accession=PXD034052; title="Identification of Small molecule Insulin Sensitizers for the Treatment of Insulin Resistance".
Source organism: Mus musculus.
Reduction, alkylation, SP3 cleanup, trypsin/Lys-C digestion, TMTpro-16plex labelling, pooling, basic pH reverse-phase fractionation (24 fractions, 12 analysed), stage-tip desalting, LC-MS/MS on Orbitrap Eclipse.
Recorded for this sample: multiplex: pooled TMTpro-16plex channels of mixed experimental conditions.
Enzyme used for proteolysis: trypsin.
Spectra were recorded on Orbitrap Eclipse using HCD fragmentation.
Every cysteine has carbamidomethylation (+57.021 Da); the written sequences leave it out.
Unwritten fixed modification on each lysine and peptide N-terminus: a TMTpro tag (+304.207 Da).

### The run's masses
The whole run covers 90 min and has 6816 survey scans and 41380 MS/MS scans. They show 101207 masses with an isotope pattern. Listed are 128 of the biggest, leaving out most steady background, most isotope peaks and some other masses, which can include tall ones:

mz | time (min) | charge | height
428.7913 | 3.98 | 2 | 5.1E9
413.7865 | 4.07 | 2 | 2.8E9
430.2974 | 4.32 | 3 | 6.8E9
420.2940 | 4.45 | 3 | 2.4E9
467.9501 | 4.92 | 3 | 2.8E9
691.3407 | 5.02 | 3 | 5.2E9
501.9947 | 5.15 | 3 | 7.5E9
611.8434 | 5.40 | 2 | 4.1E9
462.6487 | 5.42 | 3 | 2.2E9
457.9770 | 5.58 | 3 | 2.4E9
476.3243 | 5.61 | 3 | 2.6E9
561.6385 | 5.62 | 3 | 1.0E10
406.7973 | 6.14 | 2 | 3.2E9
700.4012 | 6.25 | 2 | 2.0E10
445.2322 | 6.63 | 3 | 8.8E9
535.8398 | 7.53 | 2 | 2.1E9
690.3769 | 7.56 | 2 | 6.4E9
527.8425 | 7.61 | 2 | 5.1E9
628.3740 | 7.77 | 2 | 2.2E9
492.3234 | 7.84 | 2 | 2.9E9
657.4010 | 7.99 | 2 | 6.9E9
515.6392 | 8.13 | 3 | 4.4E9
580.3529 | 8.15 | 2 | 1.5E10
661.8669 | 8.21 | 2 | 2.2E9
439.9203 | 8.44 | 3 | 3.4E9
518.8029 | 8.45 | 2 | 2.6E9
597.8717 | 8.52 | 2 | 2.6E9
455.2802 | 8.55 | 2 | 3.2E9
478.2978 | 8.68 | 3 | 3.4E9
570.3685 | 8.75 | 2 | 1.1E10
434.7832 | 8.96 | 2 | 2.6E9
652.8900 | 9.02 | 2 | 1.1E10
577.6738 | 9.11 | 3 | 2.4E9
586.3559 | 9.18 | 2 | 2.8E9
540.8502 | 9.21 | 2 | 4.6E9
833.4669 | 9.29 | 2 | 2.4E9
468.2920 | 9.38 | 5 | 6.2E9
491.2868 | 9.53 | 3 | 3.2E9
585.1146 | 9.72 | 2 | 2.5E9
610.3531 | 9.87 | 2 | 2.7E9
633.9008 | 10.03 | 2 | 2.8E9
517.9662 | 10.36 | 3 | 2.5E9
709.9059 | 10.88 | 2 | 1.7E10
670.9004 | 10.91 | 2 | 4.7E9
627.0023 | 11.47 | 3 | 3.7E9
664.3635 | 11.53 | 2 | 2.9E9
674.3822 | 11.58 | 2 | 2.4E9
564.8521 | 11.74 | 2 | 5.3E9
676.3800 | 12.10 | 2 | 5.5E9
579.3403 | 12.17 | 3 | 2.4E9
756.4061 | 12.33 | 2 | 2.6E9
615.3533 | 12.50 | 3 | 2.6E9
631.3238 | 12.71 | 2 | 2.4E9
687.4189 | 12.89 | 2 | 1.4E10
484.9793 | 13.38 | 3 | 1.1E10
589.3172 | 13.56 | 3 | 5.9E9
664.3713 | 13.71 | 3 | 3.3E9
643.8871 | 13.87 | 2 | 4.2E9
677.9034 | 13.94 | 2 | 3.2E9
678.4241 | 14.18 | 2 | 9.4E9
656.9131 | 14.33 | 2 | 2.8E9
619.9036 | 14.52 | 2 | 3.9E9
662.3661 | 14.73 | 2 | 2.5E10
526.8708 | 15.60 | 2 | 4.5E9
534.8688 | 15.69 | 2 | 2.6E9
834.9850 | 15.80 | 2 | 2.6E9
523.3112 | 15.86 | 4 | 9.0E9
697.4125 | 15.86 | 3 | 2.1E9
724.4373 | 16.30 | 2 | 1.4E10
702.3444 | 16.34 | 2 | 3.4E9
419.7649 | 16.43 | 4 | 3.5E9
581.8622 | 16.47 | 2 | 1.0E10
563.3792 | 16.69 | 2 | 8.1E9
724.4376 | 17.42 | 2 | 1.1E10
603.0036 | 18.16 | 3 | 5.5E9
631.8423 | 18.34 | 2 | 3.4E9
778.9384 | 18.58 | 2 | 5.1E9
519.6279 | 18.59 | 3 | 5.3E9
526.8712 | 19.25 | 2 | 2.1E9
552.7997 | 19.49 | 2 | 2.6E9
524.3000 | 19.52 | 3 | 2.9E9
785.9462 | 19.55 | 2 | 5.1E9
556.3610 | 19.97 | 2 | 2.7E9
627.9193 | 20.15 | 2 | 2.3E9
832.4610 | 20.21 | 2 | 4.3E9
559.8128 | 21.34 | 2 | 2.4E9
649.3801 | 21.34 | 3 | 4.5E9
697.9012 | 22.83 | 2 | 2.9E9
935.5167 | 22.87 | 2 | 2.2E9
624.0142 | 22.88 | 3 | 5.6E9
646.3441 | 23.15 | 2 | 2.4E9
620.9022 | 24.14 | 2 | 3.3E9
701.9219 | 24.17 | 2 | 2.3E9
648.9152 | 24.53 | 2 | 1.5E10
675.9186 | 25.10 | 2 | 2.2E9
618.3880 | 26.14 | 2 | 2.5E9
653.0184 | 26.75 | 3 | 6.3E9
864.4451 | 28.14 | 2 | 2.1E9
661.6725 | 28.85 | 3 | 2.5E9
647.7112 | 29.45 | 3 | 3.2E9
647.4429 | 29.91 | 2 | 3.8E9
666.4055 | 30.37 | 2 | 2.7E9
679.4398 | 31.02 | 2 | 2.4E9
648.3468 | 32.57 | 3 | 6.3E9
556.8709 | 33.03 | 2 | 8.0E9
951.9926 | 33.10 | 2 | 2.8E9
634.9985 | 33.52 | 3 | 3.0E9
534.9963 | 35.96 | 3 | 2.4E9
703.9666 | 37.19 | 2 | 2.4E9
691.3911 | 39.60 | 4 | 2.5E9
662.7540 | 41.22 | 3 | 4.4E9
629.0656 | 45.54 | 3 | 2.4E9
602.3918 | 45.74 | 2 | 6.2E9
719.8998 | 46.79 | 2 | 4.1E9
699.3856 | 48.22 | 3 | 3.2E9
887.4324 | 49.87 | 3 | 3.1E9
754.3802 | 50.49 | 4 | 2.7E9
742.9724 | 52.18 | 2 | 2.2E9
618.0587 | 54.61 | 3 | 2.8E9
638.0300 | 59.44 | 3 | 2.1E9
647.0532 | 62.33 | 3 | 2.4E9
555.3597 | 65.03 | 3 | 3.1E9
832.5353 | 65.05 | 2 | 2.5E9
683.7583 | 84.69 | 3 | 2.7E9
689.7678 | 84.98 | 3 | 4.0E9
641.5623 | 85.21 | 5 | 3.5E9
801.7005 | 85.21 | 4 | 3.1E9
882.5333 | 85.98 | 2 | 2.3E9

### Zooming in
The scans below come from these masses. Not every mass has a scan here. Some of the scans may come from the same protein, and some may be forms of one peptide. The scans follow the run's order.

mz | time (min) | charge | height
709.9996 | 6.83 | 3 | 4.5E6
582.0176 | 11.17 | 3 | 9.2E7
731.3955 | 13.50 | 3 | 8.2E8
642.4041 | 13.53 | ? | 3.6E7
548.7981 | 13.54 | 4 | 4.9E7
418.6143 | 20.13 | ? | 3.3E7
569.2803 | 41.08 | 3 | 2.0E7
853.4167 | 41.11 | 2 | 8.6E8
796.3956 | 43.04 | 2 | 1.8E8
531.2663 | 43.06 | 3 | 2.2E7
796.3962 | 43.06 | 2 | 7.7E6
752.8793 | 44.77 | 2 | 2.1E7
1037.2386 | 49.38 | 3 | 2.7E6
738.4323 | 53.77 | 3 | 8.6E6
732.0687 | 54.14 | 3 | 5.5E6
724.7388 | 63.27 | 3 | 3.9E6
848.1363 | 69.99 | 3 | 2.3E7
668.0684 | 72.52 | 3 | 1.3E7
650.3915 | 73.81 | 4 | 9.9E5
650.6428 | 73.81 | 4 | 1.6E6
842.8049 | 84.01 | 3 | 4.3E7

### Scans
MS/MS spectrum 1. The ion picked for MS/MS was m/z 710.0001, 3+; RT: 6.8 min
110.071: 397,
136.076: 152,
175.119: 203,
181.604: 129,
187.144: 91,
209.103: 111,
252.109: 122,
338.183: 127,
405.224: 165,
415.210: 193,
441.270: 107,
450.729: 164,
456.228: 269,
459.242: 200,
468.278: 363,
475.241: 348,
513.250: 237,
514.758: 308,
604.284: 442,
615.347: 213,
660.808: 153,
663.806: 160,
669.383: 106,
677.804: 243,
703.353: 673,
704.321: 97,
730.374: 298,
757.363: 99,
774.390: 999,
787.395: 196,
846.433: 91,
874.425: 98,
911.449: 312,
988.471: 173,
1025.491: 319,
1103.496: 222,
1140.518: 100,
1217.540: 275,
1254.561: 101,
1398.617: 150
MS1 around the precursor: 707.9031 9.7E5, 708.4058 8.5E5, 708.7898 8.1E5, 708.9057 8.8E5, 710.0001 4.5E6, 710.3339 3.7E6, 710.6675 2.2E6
Best candidate: YFDGSGGN(+0.98)NHAVEHYR
Match probability: 99%
From: Ubiquitin carboxyl-terminal hydrolase 5 (Usp5, P56399)
Fragment annotation:
110.071: 397 <imm H>,
136.076: 152 <imm Y>,
175.119: 203 <y1>,
181.604: 129 <?>,
187.144: 91 <?>,
209.103: 111 <internal HA>,
252.109: 122 <internal NH>,
338.183: 127 <y2>,
405.224: 165 <?>,
415.210: 193 <?>,
441.270: 107 <?>,
450.729: 164 <?>,
456.228: 269 <y7^2+>,
459.242: 200 <?>,
468.278: 363 <b1>,
475.241: 348 <y3>,
513.250: 237 <y8^2+>,
514.758: 308 <?>,
604.284: 442 <y4>,
615.347: 213 <b2>,
660.808: 153 <?>,
663.806: 160 <?>,
669.383: 106 <?>,
677.804: 243 <b10^2+>,
703.353: 673 <y5>,
704.321: 97 <parent-17^3+>,
730.374: 298 <b3>,
757.363: 99 <y6-17>,
774.390: 999 <y6>,
787.395: 196 <b4>,
846.433: 91 <a5>,
874.425: 98 <b5>,
911.449: 312 <y7>,
988.471: 173 <b7>,
1025.491: 319 <y8>,
1103.496: 222 <b8>,
1140.518: 100 <y9>,
1217.540: 275 <b9>,
1254.561: 101 <y11>,
1398.617: 150 <y13>

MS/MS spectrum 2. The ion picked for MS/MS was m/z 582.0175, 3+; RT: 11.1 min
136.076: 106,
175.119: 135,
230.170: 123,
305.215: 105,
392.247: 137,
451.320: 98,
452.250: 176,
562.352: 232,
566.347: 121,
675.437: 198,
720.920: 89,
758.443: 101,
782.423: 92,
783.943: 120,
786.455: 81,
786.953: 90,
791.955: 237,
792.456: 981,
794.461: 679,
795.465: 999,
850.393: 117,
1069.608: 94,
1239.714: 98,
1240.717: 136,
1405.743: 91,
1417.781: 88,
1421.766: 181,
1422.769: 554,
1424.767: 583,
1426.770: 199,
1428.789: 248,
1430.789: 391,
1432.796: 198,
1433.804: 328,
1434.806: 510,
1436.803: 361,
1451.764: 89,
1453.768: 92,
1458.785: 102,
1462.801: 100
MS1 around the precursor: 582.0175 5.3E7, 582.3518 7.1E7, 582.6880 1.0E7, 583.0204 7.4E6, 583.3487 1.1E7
Best candidate: SLGLYGKNQR
Match probability: 90%
From: Glutathione S-transferase P 1 (Gstp1, P19157) (or a close relative)
Fragment annotation:
136.076: 106 <imm Y>,
175.119: 135 <y1>,
230.170: 123 <?>,
305.215: 105 <tag ion>,
392.247: 137 <b1>,
451.320: 98 <?>,
452.250: 176 <?>,
562.352: 232 <b3>,
566.347: 121 <?>,
675.437: 198 <b4>,
720.920: 89 <?>,
758.443: 101 <?>,
782.423: 92 <?>,
783.943: 120 <?>,
786.455: 81 <?>,
786.953: 90 <?>,
791.955: 237 <?>,
792.456: 981 <?>,
794.461: 679 <?>,
795.465: 999 <?>,
850.393: 117 <?>,
1069.608: 94 <y6>,
1239.714: 98 <y8>,
1240.717: 136 <y8 isotope>,
1405.743: 91 <?>,
1417.781: 88 <?>,
1421.766: 181 <?>,
1422.769: 554 <?>,
1424.767: 583 <?>,
1426.770: 199 <?>,
1428.789: 248 <?>,
1430.789: 391 <?>,
1432.796: 198 <?>,
1433.804: 328 <?>,
1434.806: 510 <?>,
1436.803: 361 <?>,
1451.764: 89 <?>,
1453.768: 92 <?>,
1458.785: 102 <?>,
1462.801: 100 <?>

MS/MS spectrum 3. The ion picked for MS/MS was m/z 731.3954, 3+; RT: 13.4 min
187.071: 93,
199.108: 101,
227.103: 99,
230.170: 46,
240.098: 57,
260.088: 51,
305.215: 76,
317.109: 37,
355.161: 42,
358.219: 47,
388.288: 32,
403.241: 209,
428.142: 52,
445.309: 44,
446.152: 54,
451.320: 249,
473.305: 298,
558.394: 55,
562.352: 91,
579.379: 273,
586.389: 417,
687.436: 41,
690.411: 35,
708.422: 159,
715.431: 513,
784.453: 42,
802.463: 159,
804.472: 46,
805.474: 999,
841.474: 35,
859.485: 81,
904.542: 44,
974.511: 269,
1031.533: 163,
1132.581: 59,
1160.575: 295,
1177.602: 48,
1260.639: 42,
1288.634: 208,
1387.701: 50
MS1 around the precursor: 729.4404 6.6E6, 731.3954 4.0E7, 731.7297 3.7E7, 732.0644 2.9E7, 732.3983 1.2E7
Best candidate: PALESGDGEQVPEQK
Match probability: 99%
From: Ubiquitin carboxyl-terminal hydrolase 5 (Usp5, P56399)
Fragment annotation:
187.071: 93 <internal GE>,
199.108: 101 <internal PE-28>,
227.103: 99 <internal PE>,
230.170: 46 <?>,
240.098: 57 <?>,
260.088: 51 <internal SGD>,
305.215: 76 <tag ion>,
317.109: 37 <internal SGDG>,
355.161: 42 <internal PEQ>,
358.219: 47 <?>,
388.288: 32 <?>,
403.241: 209 <y4^2+>,
428.142: 52 <?>,
445.309: 44 <a2>,
446.152: 54 <?>,
451.320: 249 <y1>,
473.305: 298 <b2>,
558.394: 55 <a3>,
562.352: 91 <y2-17>,
579.379: 273 <y2>,
586.389: 417 <b3>,
687.436: 41 <a4>,
690.411: 35 <y3-18>,
708.422: 159 <y3>,
715.431: 513 <b4>,
784.453: 42 <b5-18>,
802.463: 159 <b5>,
804.472: 46 <?>,
805.474: 999 <y4>,
841.474: 35 <b6-18>,
859.485: 81 <b6>,
904.542: 44 <y5>,
974.511: 269 <b7>,
1031.533: 163 <b8>,
1132.581: 59 <a9>,
1160.575: 295 <b9>,
1177.602: 48 <?>,
1260.639: 42 <a10>,
1288.634: 208 <b10>,
1387.701: 50 <b11>

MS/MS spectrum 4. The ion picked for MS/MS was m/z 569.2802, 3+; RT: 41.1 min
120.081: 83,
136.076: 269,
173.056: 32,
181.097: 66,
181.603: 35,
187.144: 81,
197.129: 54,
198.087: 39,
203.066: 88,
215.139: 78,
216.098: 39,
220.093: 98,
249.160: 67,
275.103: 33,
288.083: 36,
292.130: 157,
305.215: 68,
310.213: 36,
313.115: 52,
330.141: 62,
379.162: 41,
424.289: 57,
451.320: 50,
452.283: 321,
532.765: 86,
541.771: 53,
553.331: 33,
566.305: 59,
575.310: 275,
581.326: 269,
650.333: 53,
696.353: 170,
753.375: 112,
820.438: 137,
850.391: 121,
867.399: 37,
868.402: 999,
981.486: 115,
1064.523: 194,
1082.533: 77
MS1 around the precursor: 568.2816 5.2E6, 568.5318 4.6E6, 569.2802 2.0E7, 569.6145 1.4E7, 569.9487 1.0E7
Best candidate: FEDGDLTLYQSN
Match probability: 99%
From: Glutathione S-transferase P 1 (Gstp1, P19157) (or a close relative)
Fragment annotation:
120.081: 83 <imm F>,
136.076: 269 <imm Y>,
173.056: 32 <internal DG>,
181.097: 66 <?>,
181.603: 35 <?>,
187.144: 81 <internal LT-28>,
197.129: 54 <internal LT-18>,
198.087: 39 <internal QS-18>,
203.066: 88 <y2-17>,
215.139: 78 <internal LT>,
216.098: 39 <internal QS>,
220.093: 98 <y2>,
249.160: 67 <?>,
275.103: 33 <?>,
288.083: 36 <internal DGD>,
292.130: 157 <internal YQ>,
305.215: 68 <tag ion>,
310.213: 36 <?>,
313.115: 52 <?>,
330.141: 62 <y3-18>,
379.162: 41 <internal YQS>,
424.289: 57 <a1>,
451.320: 50 <?>,
452.283: 321 <b1>,
532.765: 86 <?>,
541.771: 53 <?>,
553.331: 33 <a2>,
566.305: 59 <?>,
575.310: 275 <?>,
581.326: 269 <b2>,
650.333: 53 <?>,
696.353: 170 <b3>,
753.375: 112 <b4>,
820.438: 137 <?>,
850.391: 121 <b5-18>,
867.399: 37 <?>,
868.402: 999 <b5>,
981.486: 115 <b6>,
1064.523: 194 <b7-18>,
1082.533: 77 <b7>

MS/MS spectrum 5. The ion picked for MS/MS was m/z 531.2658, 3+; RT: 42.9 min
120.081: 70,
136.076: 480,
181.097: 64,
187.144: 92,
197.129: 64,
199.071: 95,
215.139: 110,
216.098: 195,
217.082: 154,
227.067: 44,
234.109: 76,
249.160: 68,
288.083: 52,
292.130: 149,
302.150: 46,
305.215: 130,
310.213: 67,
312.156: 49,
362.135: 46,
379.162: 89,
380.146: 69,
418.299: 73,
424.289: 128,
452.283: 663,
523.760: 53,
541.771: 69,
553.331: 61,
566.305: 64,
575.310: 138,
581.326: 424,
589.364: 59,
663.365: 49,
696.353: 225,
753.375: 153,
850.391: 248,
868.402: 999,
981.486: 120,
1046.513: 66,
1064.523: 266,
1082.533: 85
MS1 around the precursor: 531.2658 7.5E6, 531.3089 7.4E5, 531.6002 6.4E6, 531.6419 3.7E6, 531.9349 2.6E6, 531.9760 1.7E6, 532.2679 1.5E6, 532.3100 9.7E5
Relative to scan 4, the neutral mass is about 114.04 Da lighter. Shared peaks include scan 4's b1, b2, b3, b4, b5, b6 and b7.
Best candidate: FEDGDLTLYQS
Match probability: 99%
From: Glutathione S-transferase P 1 (Gstp1, P19157) (or a close relative)
Fragment annotation:
120.081: 70 <imm F>,
136.076: 480 <imm Y>,
181.097: 64 <?>,
187.144: 92 <internal LT-28>,
197.129: 64 <internal LT-18>,
199.071: 95 <?>,
215.139: 110 <internal LT>,
216.098: 195 <y2-18>,
217.082: 154 <y2-17>,
227.067: 44 <?>,
234.109: 76 <y2>,
249.160: 68 <?>,
288.083: 52 <internal DGD>,
292.130: 149 <internal YQ>,
302.150: 46 <?>,
305.215: 130 <tag ion>,
310.213: 67 <?>,
312.156: 49 <?>,
362.135: 46 <?>,
379.162: 89 <y3-18>,
380.146: 69 <y3-17>,
418.299: 73 <?>,
424.289: 128 <a1>,
452.283: 663 <b1>,
523.760: 53 <?>,
541.771: 69 <?>,
553.331: 61 <a2>,
566.305: 64 <?>,
575.310: 138 <?>,
581.326: 424 <b2>,
589.364: 59 <?>,
663.365: 49 <?>,
696.353: 225 <b3>,
753.375: 153 <b4>,
850.391: 248 <b5-18>,
868.402: 999 <b5>,
981.486: 120 <b6>,
1046.513: 66 <?>,
1064.523: 266 <b7-18>,
1082.533: 85 <b7>

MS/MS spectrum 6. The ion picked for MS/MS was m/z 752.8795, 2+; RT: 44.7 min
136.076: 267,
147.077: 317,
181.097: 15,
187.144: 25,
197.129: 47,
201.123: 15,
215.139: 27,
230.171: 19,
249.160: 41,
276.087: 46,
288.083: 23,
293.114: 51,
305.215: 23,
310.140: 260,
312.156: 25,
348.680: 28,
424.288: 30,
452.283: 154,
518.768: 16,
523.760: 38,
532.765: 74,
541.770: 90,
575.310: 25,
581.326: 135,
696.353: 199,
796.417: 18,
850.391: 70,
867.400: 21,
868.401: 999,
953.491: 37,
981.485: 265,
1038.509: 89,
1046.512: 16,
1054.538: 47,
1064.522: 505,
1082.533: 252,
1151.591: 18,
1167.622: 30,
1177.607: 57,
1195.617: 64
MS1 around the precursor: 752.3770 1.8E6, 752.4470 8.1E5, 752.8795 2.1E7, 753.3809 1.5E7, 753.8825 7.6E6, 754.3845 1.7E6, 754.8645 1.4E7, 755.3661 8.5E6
Compared with scan 5, the neutral mass is about 87.03 Da lighter. The peaks in common include that scan's b1, b2, b3, b5, b6 and b7. Shifted by that mass: that scan's y2 to 147.08 (y1 here).
Best candidate: FEDGDLTLYQ
Match probability: 99%
From: Glutathione S-transferase P 1 (Gstp1, P19157) (or a close relative)
Fragment annotation:
136.076: 267 <imm Y>,
147.077: 317 <y1>,
181.097: 15 <?>,
187.144: 25 <internal LT-28>,
197.129: 47 <internal LT-18>,
201.123: 15 <?>,
215.139: 27 <internal LT>,
230.171: 19 <?>,
249.160: 41 <?>,
276.087: 46 <?>,
288.083: 23 <internal DGD>,
293.114: 51 <y2-17>,
305.215: 23 <tag ion>,
310.140: 260 <y2>,
312.156: 25 <?>,
348.680: 28 <?>,
424.288: 30 <a1>,
452.283: 154 <b1>,
518.768: 16 <?>,
523.760: 38 <?>,
532.765: 74 <?>,
541.770: 90 <?>,
575.310: 25 <?>,
581.326: 135 <b2>,
696.353: 199 <b3>,
796.417: 18 <?>,
850.391: 70 <b5-18>,
867.400: 21 <?>,
868.401: 999 <b5>,
953.491: 37 <a6>,
981.485: 265 <b6>,
1038.509: 89 <?>,
1046.512: 16 <?>,
1054.538: 47 <a7>,
1064.522: 505 <b7-18>,
1082.533: 252 <b7>,
1151.591: 18 <?>,
1167.622: 30 <a8>,
1177.607: 57 <b8-18>,
1195.617: 64 <b8>

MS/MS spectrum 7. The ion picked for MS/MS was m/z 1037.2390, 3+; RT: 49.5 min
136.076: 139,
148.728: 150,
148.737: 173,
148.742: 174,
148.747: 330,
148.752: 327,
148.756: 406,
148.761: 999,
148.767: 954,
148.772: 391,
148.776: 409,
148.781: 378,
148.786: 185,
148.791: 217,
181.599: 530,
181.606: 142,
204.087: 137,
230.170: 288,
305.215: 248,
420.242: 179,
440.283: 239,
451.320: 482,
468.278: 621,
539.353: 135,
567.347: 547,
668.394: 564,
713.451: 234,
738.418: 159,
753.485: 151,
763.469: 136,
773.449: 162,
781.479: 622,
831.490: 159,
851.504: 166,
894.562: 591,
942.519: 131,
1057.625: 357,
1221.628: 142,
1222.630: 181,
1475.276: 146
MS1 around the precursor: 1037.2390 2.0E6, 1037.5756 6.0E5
Best candidate: YVTLIYTNYENGKNDYVK
Match probability: 99%
From: Glutathione S-transferase P 1 (Gstp1, P19157)
Fragment annotation:
136.076: 139 <imm Y>,
148.728: 150 <?>,
148.737: 173 <?>,
148.742: 174 <?>,
148.747: 330 <?>,
148.752: 327 <?>,
148.756: 406 <?>,
148.761: 999 <?>,
148.767: 954 <?>,
148.772: 391 <?>,
148.776: 409 <?>,
148.781: 378 <?>,
148.786: 185 <?>,
148.791: 217 <?>,
181.599: 530 <?>,
181.606: 142 <?>,
204.087: 137 <?>,
230.170: 288 <?>,
305.215: 248 <tag ion>,
420.242: 179 <?>,
440.283: 239 <a1>,
451.320: 482 <y1>,
468.278: 621 <b1>,
539.353: 135 <a2>,
567.347: 547 <b2>,
668.394: 564 <b3>,
713.451: 234 <y3>,
738.418: 159 <?>,
753.485: 151 <a4>,
763.469: 136 <b4-18>,
773.449: 162 <y8^2+>,
781.479: 622 <b4>,
831.490: 159 <?>,
851.504: 166 <?>,
894.562: 591 <b5>,
942.519: 131 <y5>,
1057.625: 357 <b6>,
1221.628: 142 <?>,
1222.630: 181 <?>,
1475.276: 146 <?>

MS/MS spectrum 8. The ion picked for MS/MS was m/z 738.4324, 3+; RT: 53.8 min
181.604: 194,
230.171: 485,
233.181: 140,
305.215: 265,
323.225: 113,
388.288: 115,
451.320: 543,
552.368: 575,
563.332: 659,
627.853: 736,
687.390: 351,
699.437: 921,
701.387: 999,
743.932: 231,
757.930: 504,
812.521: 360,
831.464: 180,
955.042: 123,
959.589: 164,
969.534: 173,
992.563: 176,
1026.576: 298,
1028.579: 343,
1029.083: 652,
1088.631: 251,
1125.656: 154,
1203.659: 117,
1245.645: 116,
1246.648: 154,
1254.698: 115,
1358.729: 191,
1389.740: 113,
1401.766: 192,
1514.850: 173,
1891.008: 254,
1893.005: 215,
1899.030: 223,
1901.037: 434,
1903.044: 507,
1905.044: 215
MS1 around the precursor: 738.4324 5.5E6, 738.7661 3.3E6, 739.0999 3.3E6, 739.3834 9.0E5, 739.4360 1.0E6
Best candidate: SKWDEFIFTK
Match probability: 99%
From: Tetraspanin-14 (Tspan14, Q8QZY6)
Fragment annotation:
181.604: 194 <?>,
230.171: 485 <?>,
233.181: 140 <?>,
305.215: 265 <tag ion>,
323.225: 113 <?>,
388.288: 115 <?>,
451.320: 543 <y1>,
552.368: 575 <y2>,
563.332: 659 <b4^2+>,
627.853: 736 <b5^2+>,
687.390: 351 <?>,
699.437: 921 <y3>,
701.387: 999 <b6^2+>,
743.932: 231 <?>,
757.930: 504 <b7^2+>,
812.521: 360 <y4>,
831.464: 180 <b8^2+>,
955.042: 123 <?>,
959.589: 164 <y5>,
969.534: 173 <?>,
992.563: 176 <?>,
1026.576: 298 <?>,
1028.579: 343 <?>,
1029.083: 652 <?>,
1088.631: 251 <y6>,
1125.656: 154 <b4>,
1203.659: 117 <y7>,
1245.645: 116 <?>,
1246.648: 154 <?>,
1254.698: 115 <b5>,
1358.729: 191 <?>,
1389.740: 113 <y8>,
1401.766: 192 <b6>,
1514.850: 173 <b7>,
1891.008: 254 <?>,
1893.005: 215 <?>,
1899.030: 223 <?>,
1901.037: 434 <?>,
1903.044: 507 <?>,
1905.044: 215 <?>

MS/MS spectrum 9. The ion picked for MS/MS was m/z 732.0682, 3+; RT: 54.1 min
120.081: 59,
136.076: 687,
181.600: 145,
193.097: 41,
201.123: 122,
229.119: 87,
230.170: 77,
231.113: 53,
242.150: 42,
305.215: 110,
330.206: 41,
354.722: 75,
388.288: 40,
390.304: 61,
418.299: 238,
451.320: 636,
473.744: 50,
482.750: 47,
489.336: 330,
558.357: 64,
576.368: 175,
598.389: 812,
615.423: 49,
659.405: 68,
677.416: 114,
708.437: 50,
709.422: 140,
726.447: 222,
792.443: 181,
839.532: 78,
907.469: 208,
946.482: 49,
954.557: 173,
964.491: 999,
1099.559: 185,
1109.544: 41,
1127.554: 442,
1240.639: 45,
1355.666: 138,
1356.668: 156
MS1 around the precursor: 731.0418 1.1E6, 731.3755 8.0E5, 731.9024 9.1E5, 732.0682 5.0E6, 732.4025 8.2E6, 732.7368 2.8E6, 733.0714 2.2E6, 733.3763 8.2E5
Best candidate: LASTDDGYIDLQFK
Match probability: 99%
From: Transmembrane protein 230 (Tmem230, Q8CIB6)
Fragment annotation:
120.081: 59 <imm F>,
136.076: 687 <imm Y>,
181.600: 145 <?>,
193.097: 41 <?>,
201.123: 122 <internal ID-28>,
229.119: 87 <internal ID>,
230.170: 77 <?>,
231.113: 53 <?>,
242.150: 42 <internal LQ>,
305.215: 110 <tag ion>,
330.206: 41 <?>,
354.722: 75 <?>,
388.288: 40 <?>,
390.304: 61 <a1>,
418.299: 238 <b1>,
451.320: 636 <y1>,
473.744: 50 <?>,
482.750: 47 <?>,
489.336: 330 <b2>,
558.357: 64 <b3-18>,
576.368: 175 <b3>,
598.389: 812 <y2>,
615.423: 49 <?>,
659.405: 68 <b4-18>,
677.416: 114 <b4>,
708.437: 50 <y3-18>,
709.422: 140 <y3-17>,
726.447: 222 <y3>,
792.443: 181 <b5>,
839.532: 78 <y4>,
907.469: 208 <b6>,
946.482: 49 <b7-18>,
954.557: 173 <y5>,
964.491: 999 <b7>,
1099.559: 185 <a8>,
1109.544: 41 <b8-18>,
1127.554: 442 <b8>,
1240.639: 45 <b9>,
1355.666: 138 <b10>,
1356.668: 156 <b10 isotope>

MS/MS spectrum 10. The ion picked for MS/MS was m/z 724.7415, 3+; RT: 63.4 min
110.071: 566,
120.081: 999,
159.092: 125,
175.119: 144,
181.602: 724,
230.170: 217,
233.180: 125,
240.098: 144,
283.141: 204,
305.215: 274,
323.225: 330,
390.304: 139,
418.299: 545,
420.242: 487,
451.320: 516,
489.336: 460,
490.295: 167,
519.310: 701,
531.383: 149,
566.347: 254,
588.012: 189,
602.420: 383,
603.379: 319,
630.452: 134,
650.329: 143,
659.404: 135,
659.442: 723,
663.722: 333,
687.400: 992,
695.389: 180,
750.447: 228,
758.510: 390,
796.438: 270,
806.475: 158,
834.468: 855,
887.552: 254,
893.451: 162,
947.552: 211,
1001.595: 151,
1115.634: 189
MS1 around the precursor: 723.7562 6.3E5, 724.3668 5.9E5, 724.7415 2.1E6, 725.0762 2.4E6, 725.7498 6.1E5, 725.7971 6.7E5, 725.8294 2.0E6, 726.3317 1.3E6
Best candidate: LAIGVEGGFDLTEDK
Match probability: 99%
From: Ubiquitin carboxyl-terminal hydrolase 5 (Usp5, P56399)
Fragment annotation:
110.071: 566 <?>,
120.081: 999 <imm F>,
159.092: 125 <?>,
175.119: 144 <?>,
181.602: 724 <?>,
230.170: 217 <?>,
233.180: 125 <?>,
240.098: 144 <?>,
283.141: 204 <?>,
305.215: 274 <tag ion>,
323.225: 330 <?>,
390.304: 139 <a1>,
418.299: 545 <b1>,
420.242: 487 <?>,
451.320: 516 <y1>,
489.336: 460 <b2>,
490.295: 167 <?>,
519.310: 701 <?>,
531.383: 149 <?>,
566.347: 254 <y2>,
588.012: 189 <?>,
602.420: 383 <b3>,
603.379: 319 <?>,
630.452: 134 <?>,
650.329: 143 <?>,
659.404: 135 <?>,
659.442: 723 <b4>,
663.722: 333 <?>,
687.400: 992 <?>,
695.389: 180 <y3>,
750.447: 228 <?>,
758.510: 390 <b5>,
796.438: 270 <y4>,
806.475: 158 <?>,
834.468: 855 <?>,
887.552: 254 <b6>,
893.451: 162 <?>,
947.552: 211 <?>,
1001.595: 151 <b8>,
1115.634: 189 <?>

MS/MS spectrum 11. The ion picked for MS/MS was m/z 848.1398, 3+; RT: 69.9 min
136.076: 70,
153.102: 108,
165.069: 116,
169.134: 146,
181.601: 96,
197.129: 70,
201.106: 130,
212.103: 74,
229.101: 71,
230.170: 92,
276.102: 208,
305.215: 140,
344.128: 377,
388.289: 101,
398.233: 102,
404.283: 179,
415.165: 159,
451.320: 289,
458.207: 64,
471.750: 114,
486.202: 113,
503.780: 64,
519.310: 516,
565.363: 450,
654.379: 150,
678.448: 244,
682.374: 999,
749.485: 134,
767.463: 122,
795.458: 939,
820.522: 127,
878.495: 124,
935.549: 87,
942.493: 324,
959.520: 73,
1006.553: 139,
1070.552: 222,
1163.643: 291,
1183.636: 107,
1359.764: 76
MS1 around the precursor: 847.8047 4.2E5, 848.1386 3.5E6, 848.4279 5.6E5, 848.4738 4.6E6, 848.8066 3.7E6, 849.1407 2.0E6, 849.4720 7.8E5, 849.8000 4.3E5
Best candidate: VDYIM(+15.99)QLPVPMDAALNK
Match probability: 99%
From: Ubiquitin carboxyl-terminal hydrolase 5 (Usp5, P56399)
Fragment annotation:
136.076: 70 <imm Y>,
153.102: 108 <?>,
165.069: 116 <?>,
169.134: 146 <internal PV-28>,
181.601: 96 <?>,
197.129: 70 <internal PV>,
201.106: 130 <internal PM-28>,
212.103: 74 <?>,
229.101: 71 <internal PM>,
230.170: 92 <?>,
276.102: 208 <internal M(+15.99)Q>,
305.215: 140 <tag ion>,
344.128: 377 <internal PMD>,
388.289: 101 <?>,
398.233: 102 <?>,
404.283: 179 <b1>,
415.165: 159 <internal PMDA>,
451.320: 289 <y1>,
458.207: 64 <?>,
471.750: 114 <?>,
486.202: 113 <internal PMDAA>,
503.780: 64 <?>,
519.310: 516 <b2>,
565.363: 450 <y2>,
654.379: 150 <a3>,
678.448: 244 <y3>,
682.374: 999 <b3>,
749.485: 134 <y4>,
767.463: 122 <a4>,
795.458: 939 <b4>,
820.522: 127 <y5>,
878.495: 124 <b5-64>,
935.549: 87 <y6>,
942.493: 324 <b5>,
959.520: 73 <?>,
1006.553: 139 <b6-64>,
1070.552: 222 <b6>,
1163.643: 291 <y8>,
1183.636: 107 <b7>,
1359.764: 76 <y10>

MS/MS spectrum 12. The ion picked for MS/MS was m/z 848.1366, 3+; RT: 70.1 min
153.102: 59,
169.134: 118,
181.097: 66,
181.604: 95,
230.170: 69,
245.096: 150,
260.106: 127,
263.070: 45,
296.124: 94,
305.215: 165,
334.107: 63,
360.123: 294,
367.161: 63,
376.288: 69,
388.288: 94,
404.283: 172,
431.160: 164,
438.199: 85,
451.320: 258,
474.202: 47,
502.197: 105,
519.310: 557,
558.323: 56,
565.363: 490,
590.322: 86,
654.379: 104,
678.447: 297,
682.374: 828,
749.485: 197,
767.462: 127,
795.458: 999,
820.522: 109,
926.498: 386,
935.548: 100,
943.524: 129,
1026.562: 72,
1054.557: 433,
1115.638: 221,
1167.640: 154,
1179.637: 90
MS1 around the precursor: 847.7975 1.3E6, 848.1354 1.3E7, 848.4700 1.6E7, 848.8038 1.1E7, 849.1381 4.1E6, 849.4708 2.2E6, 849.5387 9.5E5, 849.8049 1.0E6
The same precursor as scan 11 and at about the same time. A modification may sit on another residue here, which would move the fragments between the two sites. Shared peaks include scan 11's b3, b4, y1, y2, y3, y4, y5 and y6.
Best candidate: VDYIMQLPVPM(+15.99)DAALNK
Match probability: 99%
From: Ubiquitin carboxyl-terminal hydrolase 5 (Usp5, P56399)
Fragment annotation:
153.102: 59 <?>,
169.134: 118 <?>,
181.097: 66 <?>,
181.604: 95 <?>,
230.170: 69 <?>,
245.096: 150 <internal PM(+15.99)>,
260.106: 127 <internal MQ>,
263.070: 45 <internal M(+15.99)D>,
296.124: 94 <?>,
305.215: 165 <tag ion>,
334.107: 63 <internal M(+15.99)DA>,
360.123: 294 <internal PM(+15.99)D>,
367.161: 63 <?>,
376.288: 69 <a1>,
388.288: 94 <?>,
404.283: 172 <b1>,
431.160: 164 <internal PM(+15.99)DA>,
438.199: 85 <?>,
451.320: 258 <y1>,
474.202: 47 <?>,
502.197: 105 <internal PM(+15.99)DAA>,
519.310: 557 <b2>,
558.323: 56 <y8-64^2+>,
565.363: 490 <y2>,
590.322: 86 <y8^2+>,
654.379: 104 <a3>,
678.447: 297 <y3>,
682.374: 828 <b3>,
749.485: 197 <y4>,
767.462: 127 <a4>,
795.458: 999 <b4>,
820.522: 109 <y5>,
926.498: 386 <b5>,
935.548: 100 <y6>,
943.524: 129 <?>,
1026.562: 72 <a6>,
1054.557: 433 <b6>,
1115.638: 221 <y8-64>,
1167.640: 154 <b7>,
1179.637: 90 <y8>

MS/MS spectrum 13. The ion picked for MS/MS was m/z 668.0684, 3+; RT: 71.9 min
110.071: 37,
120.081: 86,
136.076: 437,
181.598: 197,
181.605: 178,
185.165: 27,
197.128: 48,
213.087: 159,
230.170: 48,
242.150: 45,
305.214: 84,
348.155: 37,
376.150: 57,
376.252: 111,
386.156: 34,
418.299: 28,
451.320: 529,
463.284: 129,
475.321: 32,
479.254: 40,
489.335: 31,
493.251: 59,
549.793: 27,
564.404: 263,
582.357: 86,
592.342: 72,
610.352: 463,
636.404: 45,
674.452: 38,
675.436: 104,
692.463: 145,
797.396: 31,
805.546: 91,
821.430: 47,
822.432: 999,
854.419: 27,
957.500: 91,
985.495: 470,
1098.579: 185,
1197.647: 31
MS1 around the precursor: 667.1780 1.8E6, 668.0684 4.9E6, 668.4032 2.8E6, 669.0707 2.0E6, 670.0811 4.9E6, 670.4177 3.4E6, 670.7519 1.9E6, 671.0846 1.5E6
Best candidate: ASFPDYLVIQIK
Match probability: 99%
From: Ubiquitin carboxyl-terminal hydrolase 5 (Usp5, P56399)
Fragment annotation:
110.071: 37 <?>,
120.081: 86 <imm F>,
136.076: 437 <imm Y>,
181.598: 197 <?>,
181.605: 178 <?>,
185.165: 27 <?>,
197.128: 48 <?>,
213.087: 159 <internal PD>,
230.170: 48 <?>,
242.150: 45 <internal IQ>,
305.214: 84 <tag ion>,
348.155: 37 <?>,
376.150: 57 <internal PDY>,
376.252: 111 <b1>,
386.156: 34 <?>,
418.299: 28 <?>,
451.320: 529 <y1>,
463.284: 129 <b2>,
475.321: 32 <?>,
479.254: 40 <?>,
489.335: 31 <?>,
493.251: 59 <?>,
549.793: 27 <?>,
564.404: 263 <y2>,
582.357: 86 <a3>,
592.342: 72 <b3-18>,
610.352: 463 <b3>,
636.404: 45 <?>,
674.452: 38 <y3-18>,
675.436: 104 <y3-17>,
692.463: 145 <y3>,
797.396: 31 <?>,
805.546: 91 <y4>,
821.430: 47 <?>,
822.432: 999 <b5>,
854.419: 27 <?>,
957.500: 91 <a6>,
985.495: 470 <b6>,
1098.579: 185 <b7>,
1197.647: 31 <b8>

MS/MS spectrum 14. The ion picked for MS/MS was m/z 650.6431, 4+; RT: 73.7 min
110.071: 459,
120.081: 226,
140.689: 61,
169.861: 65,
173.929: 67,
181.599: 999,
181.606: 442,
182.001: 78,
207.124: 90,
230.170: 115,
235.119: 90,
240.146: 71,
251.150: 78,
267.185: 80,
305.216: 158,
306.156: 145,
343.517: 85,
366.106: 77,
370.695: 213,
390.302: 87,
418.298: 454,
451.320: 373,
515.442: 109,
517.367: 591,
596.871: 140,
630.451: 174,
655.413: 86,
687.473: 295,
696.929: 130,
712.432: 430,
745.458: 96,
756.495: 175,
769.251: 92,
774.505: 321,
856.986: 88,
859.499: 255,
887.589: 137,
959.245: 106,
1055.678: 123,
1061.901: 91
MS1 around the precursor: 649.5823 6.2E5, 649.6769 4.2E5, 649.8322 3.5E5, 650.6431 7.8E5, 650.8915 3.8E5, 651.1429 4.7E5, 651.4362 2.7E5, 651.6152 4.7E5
Best candidate: LVIGSLPAHLSPHLFGGFK selected as M+1
Match probability: 99%
From: E3 ubiquitin-protein ligase ZNRF2 (Znrf2, Q71FD5)
Fragment annotation:
110.071: 459 <imm H>,
120.081: 226 <imm F>,
140.689: 61 <?>,
169.861: 65 <?>,
173.929: 67 <?>,
181.599: 999 <?>,
181.606: 442 <?>,
182.001: 78 <?>,
207.124: 90 <internal PH-28>,
230.170: 115 <?>,
235.119: 90 <internal PH>,
240.146: 71 <?>,
251.150: 78 <internal HL>,
267.185: 80 <?>,
305.216: 158 <tag ion>,
306.156: 145 <internal PAH>,
343.517: 85 <?>,
366.106: 77 <?>,
370.695: 213 <?>,
390.302: 87 <a1>,
418.298: 454 <b1>,
451.320: 373 <y1>,
515.442: 109 <?>,
517.367: 591 <b2>,
596.871: 140 <b9^2+>,
630.451: 174 <b3>,
655.413: 86 <y3>,
687.473: 295 <b4>,
696.929: 130 <b11^2+>,
712.432: 430 <y4>,
745.458: 96 <b12^2+>,
756.495: 175 <b5-18>,
769.251: 92 <?>,
774.505: 321 <b5>,
856.986: 88 <?>,
859.499: 255 <y5>,
887.589: 137 <b6>,
959.245: 106 <?>,
1055.678: 123 <b8>,
1061.901: 91 <?>

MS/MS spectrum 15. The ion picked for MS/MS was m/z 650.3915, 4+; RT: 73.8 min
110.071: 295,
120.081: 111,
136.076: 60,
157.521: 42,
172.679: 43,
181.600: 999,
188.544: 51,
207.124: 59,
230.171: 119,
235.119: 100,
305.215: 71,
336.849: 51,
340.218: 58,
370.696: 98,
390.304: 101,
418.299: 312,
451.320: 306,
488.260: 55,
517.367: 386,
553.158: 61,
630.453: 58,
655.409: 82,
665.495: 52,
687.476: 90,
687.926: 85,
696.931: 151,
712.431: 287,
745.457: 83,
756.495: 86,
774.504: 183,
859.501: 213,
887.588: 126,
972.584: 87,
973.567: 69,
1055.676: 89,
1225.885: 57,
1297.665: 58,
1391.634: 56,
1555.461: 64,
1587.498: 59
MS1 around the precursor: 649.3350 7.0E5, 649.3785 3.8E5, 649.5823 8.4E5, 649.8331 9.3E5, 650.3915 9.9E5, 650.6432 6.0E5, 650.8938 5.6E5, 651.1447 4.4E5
Best candidate: LVIGSLPAHLSPHLFGGFK
Match probability: 99%
From: E3 ubiquitin-protein ligase ZNRF2 (Znrf2, Q71FD5)
Fragment annotation:
110.071: 295 <imm H>,
120.081: 111 <imm F>,
136.076: 60 <?>,
157.521: 42 <?>,
172.679: 43 <?>,
181.600: 999 <?>,
188.544: 51 <?>,
207.124: 59 <internal PH-28>,
230.171: 119 <?>,
235.119: 100 <internal PH>,
305.215: 71 <tag ion>,
336.849: 51 <?>,
340.218: 58 <?>,
370.696: 98 <?>,
390.304: 101 <a1>,
418.299: 312 <b1>,
451.320: 306 <y1>,
488.260: 55 <?>,
517.367: 386 <b2>,
553.158: 61 <?>,
630.453: 58 <b3>,
655.409: 82 <y3>,
665.495: 52 <?>,
687.476: 90 <b4>,
687.926: 85 <b11-18^2+>,
696.931: 151 <b11^2+>,
712.431: 287 <y4>,
745.457: 83 <b12^2+>,
756.495: 86 <b5-18>,
774.504: 183 <b5>,
859.501: 213 <y5>,
887.588: 126 <b6>,
972.584: 87 <y6>,
973.567: 69 <?>,
1055.676: 89 <b8>,
1225.885: 57 <?>,
1297.665: 58 <?>,
1391.634: 56 <?>,
1555.461: 64 <?>,
1587.498: 59 <?>

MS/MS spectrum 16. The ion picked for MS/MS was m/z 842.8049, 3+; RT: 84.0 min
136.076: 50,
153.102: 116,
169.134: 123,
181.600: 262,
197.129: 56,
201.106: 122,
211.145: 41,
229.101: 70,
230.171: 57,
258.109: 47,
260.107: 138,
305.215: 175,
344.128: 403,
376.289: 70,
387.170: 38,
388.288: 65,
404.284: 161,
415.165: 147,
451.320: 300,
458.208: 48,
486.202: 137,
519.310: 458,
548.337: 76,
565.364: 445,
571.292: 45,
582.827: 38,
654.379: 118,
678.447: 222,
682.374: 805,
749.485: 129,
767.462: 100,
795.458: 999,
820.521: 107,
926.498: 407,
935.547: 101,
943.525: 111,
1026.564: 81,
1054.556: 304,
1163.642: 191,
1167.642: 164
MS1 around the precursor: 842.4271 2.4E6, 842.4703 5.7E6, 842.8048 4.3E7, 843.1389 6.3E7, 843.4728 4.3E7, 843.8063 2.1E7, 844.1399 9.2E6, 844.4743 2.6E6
Compared with scan 12, the neutral mass is about 16.00 Da lighter. The peaks in common include that scan's b6, b7, y1, y2, y3, y4, y5 and y6. Moved by the same mass: scan 12's y8 to 1163.64.
Best candidate: VDYIMQLPVPMDAALNK
Match probability: 99%
From: Ubiquitin carboxyl-terminal hydrolase 5 (Usp5, P56399)
Fragment annotation:
136.076: 50 <imm Y>,
153.102: 116 <?>,
169.134: 123 <internal PV-28>,
181.600: 262 <?>,
197.129: 56 <internal PV>,
201.106: 122 <internal PM-28>,
211.145: 41 <internal LP>,
229.101: 70 <internal PM>,
230.171: 57 <?>,
258.109: 47 <internal DAA>,
260.107: 138 <internal MQ>,
305.215: 175 <tag ion>,
344.128: 403 <internal PMD>,
376.289: 70 <a1>,
387.170: 38 <?>,
388.288: 65 <?>,
404.284: 161 <b1>,
415.165: 147 <internal PMDA>,
451.320: 300 <y1>,
458.208: 48 <?>,
486.202: 137 <internal PMDAA>,
519.310: 458 <b2>,
548.337: 76 <y2-17>,
565.364: 445 <y2>,
571.292: 45 <?>,
582.827: 38 <?>,
654.379: 118 <a3>,
678.447: 222 <y3>,
682.374: 805 <b3>,
749.485: 129 <y4>,
767.462: 100 <a4>,
795.458: 999 <b4>,
820.521: 107 <y5>,
926.498: 407 <b5>,
935.547: 101 <y6>,
943.525: 111 <?>,
1026.564: 81 <a6>,
1054.556: 304 <b6>,
1163.642: 191 <y8>,
1167.642: 164 <b7>

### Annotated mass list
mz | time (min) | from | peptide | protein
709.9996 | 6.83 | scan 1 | YFDGSGGN(+0.98)NHAVEHYR | Usp5
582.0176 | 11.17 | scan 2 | SLGLYGKNQR | Gstp1 (or a close relative)
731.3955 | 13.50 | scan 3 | PALESGDGEQVPEQK | Usp5
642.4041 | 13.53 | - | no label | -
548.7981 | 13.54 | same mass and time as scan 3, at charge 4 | PALESGDGEQVPEQK | Usp5
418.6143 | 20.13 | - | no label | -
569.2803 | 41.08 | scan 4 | FEDGDLTLYQSN | Gstp1 (or a close relative)
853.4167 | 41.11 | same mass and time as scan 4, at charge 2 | FEDGDLTLYQSN | Gstp1 (or a close relative)
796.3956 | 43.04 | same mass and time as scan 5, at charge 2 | FEDGDLTLYQS | Gstp1 (or a close relative)
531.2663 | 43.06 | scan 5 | FEDGDLTLYQS | Gstp1 (or a close relative)
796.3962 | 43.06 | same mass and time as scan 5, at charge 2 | FEDGDLTLYQS | Gstp1 (or a close relative)
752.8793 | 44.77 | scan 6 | FEDGDLTLYQ | Gstp1 (or a close relative)
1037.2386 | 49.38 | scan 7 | YVTLIYTNYENGKNDYVK | Gstp1
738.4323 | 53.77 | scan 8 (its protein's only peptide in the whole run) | SKWDEFIFTK | Tspan14 (rests on one peptide)
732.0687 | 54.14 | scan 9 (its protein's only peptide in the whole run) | LASTDDGYIDLQFK | Tmem230 (rests on one peptide)
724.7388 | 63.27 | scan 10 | LAIGVEGGFDLTEDK | Usp5
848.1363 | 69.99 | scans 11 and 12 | VDYIM(+15.99)QLPVPMDAALNK | Usp5
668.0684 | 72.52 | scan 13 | ASFPDYLVIQIK | Usp5
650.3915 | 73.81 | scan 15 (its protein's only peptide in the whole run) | LVIGSLPAHLSPHLFGGFK | Znrf2 (rests on one peptide)
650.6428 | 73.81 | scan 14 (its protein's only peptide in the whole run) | LVIGSLPAHLSPHLFGGFK selected as M+1 | Znrf2 (rests on one peptide)
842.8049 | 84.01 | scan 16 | VDYIMQLPVPMDAALNK | Usp5

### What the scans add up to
- Scans 1, 3, 10, 11, 12, 13 and 16: 5 peptides of Ubiquitin carboxyl-terminal hydrolase 5 (Usp5, P56399). These scans cover residues 99-113, 223-238, 392-406, 483-499 and 563-574 of its 858 residues.
- Scans 2, 4, 5, 6 and 7: 5 peptides of Glutathione S-transferase P 1 (Gstp1, P19157). These scans cover residues 56-67, 76-85 and 104-121 of its 210 residues. 4 of the peptides could also come from a close relative.